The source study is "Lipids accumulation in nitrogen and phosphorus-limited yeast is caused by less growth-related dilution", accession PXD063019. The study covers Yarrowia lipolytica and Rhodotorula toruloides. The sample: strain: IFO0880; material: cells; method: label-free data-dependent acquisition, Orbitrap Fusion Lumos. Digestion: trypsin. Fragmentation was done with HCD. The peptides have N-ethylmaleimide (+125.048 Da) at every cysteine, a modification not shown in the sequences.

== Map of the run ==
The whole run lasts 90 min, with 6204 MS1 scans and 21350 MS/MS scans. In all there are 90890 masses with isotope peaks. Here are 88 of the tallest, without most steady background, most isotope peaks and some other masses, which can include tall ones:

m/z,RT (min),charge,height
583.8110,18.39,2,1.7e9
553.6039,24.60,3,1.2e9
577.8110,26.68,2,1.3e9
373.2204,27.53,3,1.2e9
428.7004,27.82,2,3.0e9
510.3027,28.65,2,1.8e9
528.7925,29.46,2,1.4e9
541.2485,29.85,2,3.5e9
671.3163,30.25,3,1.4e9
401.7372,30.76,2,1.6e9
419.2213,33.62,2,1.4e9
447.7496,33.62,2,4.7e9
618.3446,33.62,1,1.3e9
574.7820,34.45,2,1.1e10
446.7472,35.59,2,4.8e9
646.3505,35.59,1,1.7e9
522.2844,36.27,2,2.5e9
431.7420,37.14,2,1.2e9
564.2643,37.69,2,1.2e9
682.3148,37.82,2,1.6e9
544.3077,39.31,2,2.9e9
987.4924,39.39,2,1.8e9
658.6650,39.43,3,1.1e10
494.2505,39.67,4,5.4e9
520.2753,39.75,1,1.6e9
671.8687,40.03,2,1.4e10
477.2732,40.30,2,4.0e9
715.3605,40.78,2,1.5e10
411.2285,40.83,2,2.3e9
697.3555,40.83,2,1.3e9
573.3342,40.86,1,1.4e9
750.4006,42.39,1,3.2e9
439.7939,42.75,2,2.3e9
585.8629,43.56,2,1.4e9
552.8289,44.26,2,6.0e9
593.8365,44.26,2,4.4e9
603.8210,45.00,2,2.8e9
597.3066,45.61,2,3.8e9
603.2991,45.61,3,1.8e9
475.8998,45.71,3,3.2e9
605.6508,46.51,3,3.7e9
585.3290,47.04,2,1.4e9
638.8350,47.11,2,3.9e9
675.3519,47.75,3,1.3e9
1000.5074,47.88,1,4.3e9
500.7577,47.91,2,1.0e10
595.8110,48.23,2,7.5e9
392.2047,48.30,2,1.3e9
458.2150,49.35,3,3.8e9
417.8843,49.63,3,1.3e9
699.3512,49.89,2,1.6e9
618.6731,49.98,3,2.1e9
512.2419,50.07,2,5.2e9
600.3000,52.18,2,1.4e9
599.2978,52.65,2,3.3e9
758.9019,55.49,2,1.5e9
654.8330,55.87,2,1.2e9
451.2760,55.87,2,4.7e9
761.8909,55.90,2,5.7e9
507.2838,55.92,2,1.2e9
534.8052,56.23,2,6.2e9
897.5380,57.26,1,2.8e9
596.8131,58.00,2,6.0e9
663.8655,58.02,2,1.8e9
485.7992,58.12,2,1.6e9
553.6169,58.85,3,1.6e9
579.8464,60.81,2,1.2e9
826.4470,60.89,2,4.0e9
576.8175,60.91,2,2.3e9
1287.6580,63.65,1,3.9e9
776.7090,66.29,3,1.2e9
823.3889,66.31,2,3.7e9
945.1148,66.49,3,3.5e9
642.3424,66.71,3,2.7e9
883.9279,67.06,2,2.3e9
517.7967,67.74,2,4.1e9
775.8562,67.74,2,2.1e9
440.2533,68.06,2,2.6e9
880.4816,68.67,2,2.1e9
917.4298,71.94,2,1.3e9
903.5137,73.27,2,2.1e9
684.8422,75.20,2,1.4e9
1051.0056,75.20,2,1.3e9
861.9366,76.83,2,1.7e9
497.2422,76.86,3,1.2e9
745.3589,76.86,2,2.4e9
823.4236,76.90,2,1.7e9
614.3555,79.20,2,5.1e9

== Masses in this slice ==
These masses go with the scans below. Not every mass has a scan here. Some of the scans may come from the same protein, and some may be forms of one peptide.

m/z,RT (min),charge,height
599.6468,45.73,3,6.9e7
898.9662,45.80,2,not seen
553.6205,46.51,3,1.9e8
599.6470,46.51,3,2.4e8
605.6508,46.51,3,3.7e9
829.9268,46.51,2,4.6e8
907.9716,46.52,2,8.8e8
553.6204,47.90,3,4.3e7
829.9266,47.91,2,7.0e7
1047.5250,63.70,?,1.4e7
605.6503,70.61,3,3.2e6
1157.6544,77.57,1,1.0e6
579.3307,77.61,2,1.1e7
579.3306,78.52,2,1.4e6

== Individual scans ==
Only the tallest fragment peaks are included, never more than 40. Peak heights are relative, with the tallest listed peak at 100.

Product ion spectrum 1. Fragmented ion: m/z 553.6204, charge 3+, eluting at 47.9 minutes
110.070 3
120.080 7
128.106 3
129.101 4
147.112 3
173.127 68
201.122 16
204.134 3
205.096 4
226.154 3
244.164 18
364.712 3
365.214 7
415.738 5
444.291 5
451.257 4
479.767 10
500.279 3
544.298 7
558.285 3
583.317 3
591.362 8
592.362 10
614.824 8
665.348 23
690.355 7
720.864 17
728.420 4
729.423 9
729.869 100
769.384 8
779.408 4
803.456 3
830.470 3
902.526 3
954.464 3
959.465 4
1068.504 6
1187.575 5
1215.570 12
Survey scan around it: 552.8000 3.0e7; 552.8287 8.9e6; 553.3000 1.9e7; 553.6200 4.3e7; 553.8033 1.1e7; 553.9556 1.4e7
Top hit: TVETIRPGDGQNFPK (99%)
From: peptidylprolyl isomerase (AAT19DRAFT_13362, A0A061B4V9)
Peak identities: y(13)++ (729.869), a(2) (173.127), y(12)++ (665.348), y(2) (244.164), y(13)-H2O++ (720.864), b(2) (201.122), y(11)++ (614.824), b(5) (544.298), immonium F (120.080), y(6) (690.355), y(14)++ (779.408), y(9) (959.465), y(1)-H2O (129.101), y(2)-H2O (226.154), int(ETIR) (500.279), y(1) (147.112), y(10)++ (558.285)

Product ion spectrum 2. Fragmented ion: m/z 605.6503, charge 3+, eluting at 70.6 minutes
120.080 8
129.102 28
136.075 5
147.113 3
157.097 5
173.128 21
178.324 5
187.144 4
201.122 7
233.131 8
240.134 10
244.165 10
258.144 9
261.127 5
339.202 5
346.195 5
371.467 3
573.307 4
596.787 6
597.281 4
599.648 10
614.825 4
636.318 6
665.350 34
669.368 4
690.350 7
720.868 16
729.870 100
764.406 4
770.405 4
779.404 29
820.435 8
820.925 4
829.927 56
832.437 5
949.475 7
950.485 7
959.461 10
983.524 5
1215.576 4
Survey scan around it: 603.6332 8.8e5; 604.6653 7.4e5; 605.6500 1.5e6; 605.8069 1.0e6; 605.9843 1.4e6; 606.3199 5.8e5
Against scan 1, the neutral mass is about 156.09 Da heavier. The peaks in common include that scan's y(1), y(2), y(6), y(9), y(11)++, y(12)++, y(13)++ and y(14)++.
Top hit: GVTVETIRPGDGQNFPK (99%)
From: peptidylprolyl isomerase (AAT19DRAFT_13362, A0A061B4V9)
Peak identities: y(13)++ (729.870), y(15)++ (829.927), y(12)++ (665.350), y(14)++ (779.404), a(2) (129.102), int(VT-CO) (173.128), y(13)-H2O++ (720.868), y(2) (244.165), y(9) (959.461), b(3)-H2O (240.134), parent-H2O+++ (599.648), b(3) (258.144), immonium F (120.080), y(6) (690.350), int(VT) (201.122), b(4)-H2O (339.202), b(2) (157.097), y(11)++ (614.825), y(14)-H2O++ (770.405), y(15)-H2O++ (820.925), y(1) (147.113)

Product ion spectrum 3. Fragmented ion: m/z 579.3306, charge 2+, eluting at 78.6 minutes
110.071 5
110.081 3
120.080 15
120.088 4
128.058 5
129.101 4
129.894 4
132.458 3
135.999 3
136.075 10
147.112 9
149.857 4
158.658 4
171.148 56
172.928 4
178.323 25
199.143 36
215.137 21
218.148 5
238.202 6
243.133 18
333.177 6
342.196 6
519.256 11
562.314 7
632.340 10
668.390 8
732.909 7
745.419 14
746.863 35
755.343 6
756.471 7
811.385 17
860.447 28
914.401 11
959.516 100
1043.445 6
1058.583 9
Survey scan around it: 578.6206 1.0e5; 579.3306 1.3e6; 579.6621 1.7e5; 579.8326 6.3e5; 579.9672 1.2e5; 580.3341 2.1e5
Top hit: VVVDLLWDAK (99%)
From: RHTO0S11e01200g1_1 (RHTO0S_11e01200g, A0A061B6G5)
Peak identities: y(8) (959.516), a(2) (171.148), b(2) (199.143), y(7) (860.447), y(6) (745.419), y(4) (519.256), y(5) (632.340), y(9) (1058.583), y(1) (147.112), y(3) (333.177), y(2) (218.148), y(1)-H2O (129.101)

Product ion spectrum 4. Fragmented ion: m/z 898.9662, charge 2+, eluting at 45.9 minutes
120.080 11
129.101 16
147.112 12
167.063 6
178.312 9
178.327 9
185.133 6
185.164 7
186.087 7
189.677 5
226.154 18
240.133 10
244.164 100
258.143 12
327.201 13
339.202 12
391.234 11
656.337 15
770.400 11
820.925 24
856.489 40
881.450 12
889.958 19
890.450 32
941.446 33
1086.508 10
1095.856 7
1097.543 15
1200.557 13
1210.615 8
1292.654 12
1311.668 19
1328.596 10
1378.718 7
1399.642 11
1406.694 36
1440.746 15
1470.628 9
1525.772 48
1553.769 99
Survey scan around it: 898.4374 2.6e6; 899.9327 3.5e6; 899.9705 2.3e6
Relative to scan 2, this peptide measures about 18.01 Da lighter. The peaks in common include that scan's b(3), y(1) and y(2). Shifted by that mass, divided by the ion's charge: that scan's y(9) to 941.446, y(12)++ to 656.337, y(14)++ to 770.400, y(15)++ to 820.925.
Top hit: GVTVETIRPGD[Dehydrated]GQNFPK (85%)
From: peptidylprolyl isomerase (AAT19DRAFT_13362, A0A061B4V9)
Peak identities: y(2) (244.164), b(15) (1553.769), a(15) (1525.772), b(8) (856.489), b(14) (1406.694), y(9) (941.446), parent-NH3++ (890.450), y(15)++ (820.925), y(12) (1311.668), parent-H2O++ (889.958), y(2)-H2O (226.154), a(2) (129.101), y(12)++ (656.337), y(13) (1440.746), y(10) (1097.543), b(3) (258.143), b(13) (1292.654), b(4)-H2O (339.202), y(1) (147.112), immonium F (120.080), y(3) (391.234), y(14)++ (770.400), b(3)-H2O (240.133), y(11) (1210.615), int(GQ) (186.087)

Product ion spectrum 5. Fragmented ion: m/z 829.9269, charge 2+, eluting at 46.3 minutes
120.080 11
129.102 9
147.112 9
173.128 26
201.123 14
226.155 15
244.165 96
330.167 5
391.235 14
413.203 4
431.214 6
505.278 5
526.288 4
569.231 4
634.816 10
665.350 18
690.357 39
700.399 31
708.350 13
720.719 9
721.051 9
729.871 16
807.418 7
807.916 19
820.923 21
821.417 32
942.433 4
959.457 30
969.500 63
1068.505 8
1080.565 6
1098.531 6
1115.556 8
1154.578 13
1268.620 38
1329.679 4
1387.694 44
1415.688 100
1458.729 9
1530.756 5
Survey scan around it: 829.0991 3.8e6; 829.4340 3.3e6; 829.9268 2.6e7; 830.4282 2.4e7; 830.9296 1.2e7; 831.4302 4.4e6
The same neutral mass as scan 1, in a different charge state, but 2 min earlier. Recurring here: scan 1's b(2), y(1), y(2), y(6), y(9), y(12)++ and y(13)++.
Top hit: TVETIRPGDGQNFPK (99%)
From: peptidylprolyl isomerase (AAT19DRAFT_13362, A0A061B4V9)
Peak identities: b(13) (1415.688), y(2) (244.165), b(9) (969.500), a(13) (1387.694), y(6) (690.357), b(12) (1268.620), parent-NH3++ (821.417), b(6) (700.399), y(9) (959.457), a(2) (173.128), parent-H2O++ (820.923), y(12)++ (665.350), y(13)++ (729.871), y(2)-H2O (226.155), b(2) (201.123), y(3) (391.235), b(11) (1154.578), b(13)++ (708.350), immonium F (120.080), b(12)++ (634.816), y(13) (1458.729), y(1) (147.112), y(1)-H2O (129.102), y(10) (1115.556), y(10)-NH3 (1098.531), b(4) (431.214), b(3) (330.167), y(4) (505.278), b(4)-H2O (413.203), y(9)-NH3 (942.433), y(12) (1329.679), int(PGDGQN) (569.231), b(5)-H2O (526.288)

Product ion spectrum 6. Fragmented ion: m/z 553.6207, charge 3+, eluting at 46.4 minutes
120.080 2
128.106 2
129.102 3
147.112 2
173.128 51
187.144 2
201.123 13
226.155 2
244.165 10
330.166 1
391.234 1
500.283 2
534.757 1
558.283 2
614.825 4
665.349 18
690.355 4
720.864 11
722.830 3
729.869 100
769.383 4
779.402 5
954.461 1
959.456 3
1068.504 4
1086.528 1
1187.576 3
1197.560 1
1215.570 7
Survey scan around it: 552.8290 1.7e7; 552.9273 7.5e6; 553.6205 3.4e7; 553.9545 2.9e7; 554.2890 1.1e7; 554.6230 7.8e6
The same precursor as scan 1, but 2 min earlier. Shared peaks include that scan's y(2), y(6), y(9), y(10)++, y(11)++, y(12)++, y(13)++ and y(14)++.
Top hit: TVETIRPGDGQNFPK (99%)
From: peptidylprolyl isomerase (AAT19DRAFT_13362, A0A061B4V9)
Peak identities: y(13)++ (729.869), a(2) (173.128), y(12)++ (665.349), b(2) (201.123), y(13)-H2O++ (720.864), y(2) (244.165), y(14)++ (779.402), y(11)++ (614.825), y(6) (690.355), y(9) (959.456), y(1)-H2O (129.102), int(ETIR) (500.283), y(10)++ (558.283), immonium F (120.080), y(2)-H2O (226.155), y(1) (147.112), y(3) (391.234), b(3) (330.166)

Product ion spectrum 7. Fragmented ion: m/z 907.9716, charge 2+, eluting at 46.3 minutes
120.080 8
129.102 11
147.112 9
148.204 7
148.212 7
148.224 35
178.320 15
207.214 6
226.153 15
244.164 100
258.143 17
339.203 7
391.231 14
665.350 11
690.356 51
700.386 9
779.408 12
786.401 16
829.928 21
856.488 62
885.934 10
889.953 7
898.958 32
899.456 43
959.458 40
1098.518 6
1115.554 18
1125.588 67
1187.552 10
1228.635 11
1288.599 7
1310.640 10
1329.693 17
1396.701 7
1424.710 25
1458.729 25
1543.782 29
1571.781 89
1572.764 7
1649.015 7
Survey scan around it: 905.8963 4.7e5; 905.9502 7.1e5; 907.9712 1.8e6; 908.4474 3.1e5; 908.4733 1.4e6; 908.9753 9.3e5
The same neutral mass as scan 2, at another charge, but 24 min earlier. Shared peaks include scan 2's b(3), y(1), y(2), y(6), y(9), y(12)++, y(14)++ and y(15)++.
Top hit: GVTVETIRPGDGQNFPK (99%)
From: peptidylprolyl isomerase (AAT19DRAFT_13362, A0A061B4V9)
Peak identities: y(2) (244.164), b(15) (1571.781), b(11) (1125.588), b(8) (856.488), y(6) (690.356), parent-NH3++ (899.456), y(9) (959.458), parent-H2O++ (898.958), a(15) (1543.782), b(14) (1424.710), y(13) (1458.729), y(15)++ (829.928), y(10) (1115.554), b(3) (258.143), y(12) (1329.693), b(15)++ (786.401), y(2)-H2O (226.153), y(3) (391.231), y(14)++ (779.408), a(2) (129.102), y(11) (1228.635), y(12)++ (665.350), b(7) (700.386), y(1) (147.112), immonium F (120.080), b(4)-H2O (339.203), y(10)-NH3 (1098.518)

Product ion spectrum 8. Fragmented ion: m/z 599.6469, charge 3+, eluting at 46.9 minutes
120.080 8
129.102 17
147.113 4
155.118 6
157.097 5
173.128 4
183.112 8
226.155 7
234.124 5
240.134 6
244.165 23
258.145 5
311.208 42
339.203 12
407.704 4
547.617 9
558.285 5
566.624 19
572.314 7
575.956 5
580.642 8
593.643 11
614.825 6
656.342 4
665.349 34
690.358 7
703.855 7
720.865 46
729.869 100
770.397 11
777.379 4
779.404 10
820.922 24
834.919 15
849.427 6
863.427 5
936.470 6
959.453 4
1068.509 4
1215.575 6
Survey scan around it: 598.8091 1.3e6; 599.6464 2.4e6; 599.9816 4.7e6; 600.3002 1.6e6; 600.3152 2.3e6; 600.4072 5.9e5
Same neutral mass as scan 4, in a different charge state. A modification may sit on another residue here, which would move the fragments between the two sites. The peaks in common include scan 4's b(3), y(1), y(2), y(14)++ and y(15)++.
Top hit: GVTVE[Dehydrated]TIRPGDGQNFPK (70%); or GVTVET[Dehydrated]IRPGDGQNFPK (10%)
From: peptidylprolyl isomerase (AAT19DRAFT_13362, A0A061B4V9)
Peak identities (first sequence): y(13)++ (720.865), y(12)++ (665.349), y(15)++ (820.922), y(2) (244.165), a(2) (129.102), b(4)-H2O (339.203), y(14)++ (770.397), parent-H2O+++ (593.643), y(15)+++ (547.617), y(16)+++ (580.642), immonium F (120.080), b(14)++ (703.855), y(6) (690.358), y(2)-H2O (226.155), b(3)-H2O (240.134), y(11)++ (614.825), y(10)++ (558.285), b(2) (157.097), b(3) (258.145), y(9) (959.453), y(12)-H2O++ (656.342), y(1) (147.113)

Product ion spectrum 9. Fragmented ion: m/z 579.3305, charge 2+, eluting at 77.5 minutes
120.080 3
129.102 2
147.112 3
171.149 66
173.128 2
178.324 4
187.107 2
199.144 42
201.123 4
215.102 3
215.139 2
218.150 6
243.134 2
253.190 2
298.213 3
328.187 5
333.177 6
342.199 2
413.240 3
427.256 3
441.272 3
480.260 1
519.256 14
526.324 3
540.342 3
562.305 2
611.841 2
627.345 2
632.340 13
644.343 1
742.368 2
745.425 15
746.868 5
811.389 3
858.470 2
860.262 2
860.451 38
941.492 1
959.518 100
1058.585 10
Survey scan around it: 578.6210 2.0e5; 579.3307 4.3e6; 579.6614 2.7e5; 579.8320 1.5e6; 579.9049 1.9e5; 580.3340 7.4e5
Same precursor as scan 3. The peaks in common include scan 3's y(2), y(3), y(4), y(5), y(6), y(7), y(8) and y(9).
Top hit: VVVDLLWDAK (99%)
From: RHTO0S11e01200g1_1 (RHTO0S_11e01200g, A0A061B6G5)
Peak identities: y(8) (959.518), a(2) (171.149), b(2) (199.144), y(7) (860.451), y(6) (745.425), y(4) (519.256), y(5) (632.340), y(9) (1058.585), y(3) (333.177), y(2) (218.150), int(VDL) (328.187), y(2)-NH3 (201.123), int(VD) (215.102), b(4) (413.240), y(1) (147.112), int(VVDL) (427.256), int(VDLL) (441.272), b(5) (526.324), b(3) (298.213), int(VD-CO) (187.107), y(1)-H2O (129.102), int(DLL) (342.199), y(8)++ (480.260)

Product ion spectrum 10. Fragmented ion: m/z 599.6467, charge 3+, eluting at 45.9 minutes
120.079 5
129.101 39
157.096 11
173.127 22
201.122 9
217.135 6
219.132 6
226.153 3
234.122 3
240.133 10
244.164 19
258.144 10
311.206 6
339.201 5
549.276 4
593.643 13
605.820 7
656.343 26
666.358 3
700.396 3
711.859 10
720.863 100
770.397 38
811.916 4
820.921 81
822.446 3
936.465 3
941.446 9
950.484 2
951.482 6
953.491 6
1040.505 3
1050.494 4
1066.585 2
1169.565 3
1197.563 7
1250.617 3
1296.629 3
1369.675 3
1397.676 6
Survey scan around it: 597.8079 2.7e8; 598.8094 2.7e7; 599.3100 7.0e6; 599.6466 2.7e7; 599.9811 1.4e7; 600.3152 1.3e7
The same neutral mass as scan 4, in a different charge state and at about the same time. The peaks in common include that scan's b(3), y(2), y(9), y(12)++, y(14)++ and y(15)++.
Top hit: GVTVETIRPGD[Dehydrated]GQNFPK (80%)
From: peptidylprolyl isomerase (AAT19DRAFT_13362, A0A061B4V9), if the peptide is right
Peak identities: y(13)++ (720.863), y(15)++ (820.921), a(2) (129.101), y(14)++ (770.397), y(12)++ (656.343), int(VT-CO) (173.127), y(2) (244.164), parent-H2O+++ (593.643), b(2) (157.096), b(3) (258.144), b(3)-H2O (240.133), y(13)-H2O++ (711.859), int(VT) (201.122), y(9) (941.446), y(11)++ (605.820), immonium F (120.079), b(4)-H2O (339.201), y(15)-H2O++ (811.916), y(10)++ (549.276), y(2)-H2O (226.153)

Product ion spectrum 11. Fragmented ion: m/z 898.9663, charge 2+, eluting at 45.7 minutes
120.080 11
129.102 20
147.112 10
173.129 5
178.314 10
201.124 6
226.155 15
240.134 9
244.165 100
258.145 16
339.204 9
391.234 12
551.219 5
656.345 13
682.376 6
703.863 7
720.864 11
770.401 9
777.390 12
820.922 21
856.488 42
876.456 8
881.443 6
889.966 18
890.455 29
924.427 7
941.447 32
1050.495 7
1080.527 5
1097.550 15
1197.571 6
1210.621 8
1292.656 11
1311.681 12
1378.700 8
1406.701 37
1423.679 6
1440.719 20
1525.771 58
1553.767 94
The same precursor as scan 4 and at about the same time. Recurring here: scan 4's y(9), y(10), y(11), y(12), y(12)++, y(13), y(14)++ and y(15)++.
Top hit: GVTVETIRPGD[Dehydrated]GQNFPK (85%)
From: peptidylprolyl isomerase (AAT19DRAFT_13362, A0A061B4V9)
Peak identities: y(2) (244.165), b(15) (1553.767), a(15) (1525.771), b(8) (856.488), b(14) (1406.701), y(9) (941.447), parent-NH3++ (890.455), y(15)++ (820.922), y(13) (1440.719), a(2) (129.102), parent-H2O++ (889.966), b(3) (258.145), y(2)-H2O (226.155), y(10) (1097.550), y(12)++ (656.345), y(3) (391.234), b(15)++ (777.390), y(12) (1311.681), immonium F (120.080), y(13)++ (720.864), b(13) (1292.656), y(1) (147.112), y(14)++ (770.401), b(3)-H2O (240.134), b(4)-H2O (339.204), a(14) (1378.700), y(11) (1210.621), y(9)-NH3 (924.427), int(VT) (201.124), b(7)-H2O (682.376), int(PGD[Dehydrated]GQN) (551.219), y(10)-NH3 (1080.527), int(VT-CO) (173.129)

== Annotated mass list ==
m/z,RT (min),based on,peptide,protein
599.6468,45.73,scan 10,GVTVETIRPGD[Dehydrated]GQNFPK (uncertain),"peptidylprolyl isomerase (A0A061B4V9), if the peptide is right"
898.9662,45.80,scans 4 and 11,GVTVETIRPGD[Dehydrated]GQNFPK,peptidylprolyl isomerase (A0A061B4V9)
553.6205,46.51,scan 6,TVETIRPGDGQNFPK,peptidylprolyl isomerase (A0A061B4V9)
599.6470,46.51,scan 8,GVTVE[Dehydrated]TIRPGDGQNFPK (site uncertain),peptidylprolyl isomerase (A0A061B4V9)
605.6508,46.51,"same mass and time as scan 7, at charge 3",GVTVETIRPGDGQNFPK,peptidylprolyl isomerase (A0A061B4V9)
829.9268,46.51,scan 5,TVETIRPGDGQNFPK,peptidylprolyl isomerase (A0A061B4V9)
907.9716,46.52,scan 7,GVTVETIRPGDGQNFPK,peptidylprolyl isomerase (A0A061B4V9)
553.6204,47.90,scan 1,TVETIRPGDGQNFPK,peptidylprolyl isomerase (A0A061B4V9)
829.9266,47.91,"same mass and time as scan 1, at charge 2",TVETIRPGDGQNFPK,peptidylprolyl isomerase (A0A061B4V9)
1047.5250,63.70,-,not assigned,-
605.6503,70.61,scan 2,GVTVETIRPGDGQNFPK,peptidylprolyl isomerase (A0A061B4V9)
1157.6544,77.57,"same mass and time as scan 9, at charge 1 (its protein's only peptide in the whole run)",VVVDLLWDAK,RHTO0S11e01200g1_1 (A0A061B6G5) (rests on one peptide)
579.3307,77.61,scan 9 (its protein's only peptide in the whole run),VVVDLLWDAK,RHTO0S11e01200g1_1 (A0A061B6G5) (rests on one peptide)
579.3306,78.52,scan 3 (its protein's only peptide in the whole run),VVVDLLWDAK,RHTO0S11e01200g1_1 (A0A061B6G5) (rests on one peptide)

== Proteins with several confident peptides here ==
- Scans 1, 2, 4, 5, 6, 7, 8 and 11: 2 peptides of peptidylprolyl isomerase (AAT19DRAFT_13362, A0A061B4V9). These scans cover residues 2-18 of its 109 residues. Scan 10 may belong here too.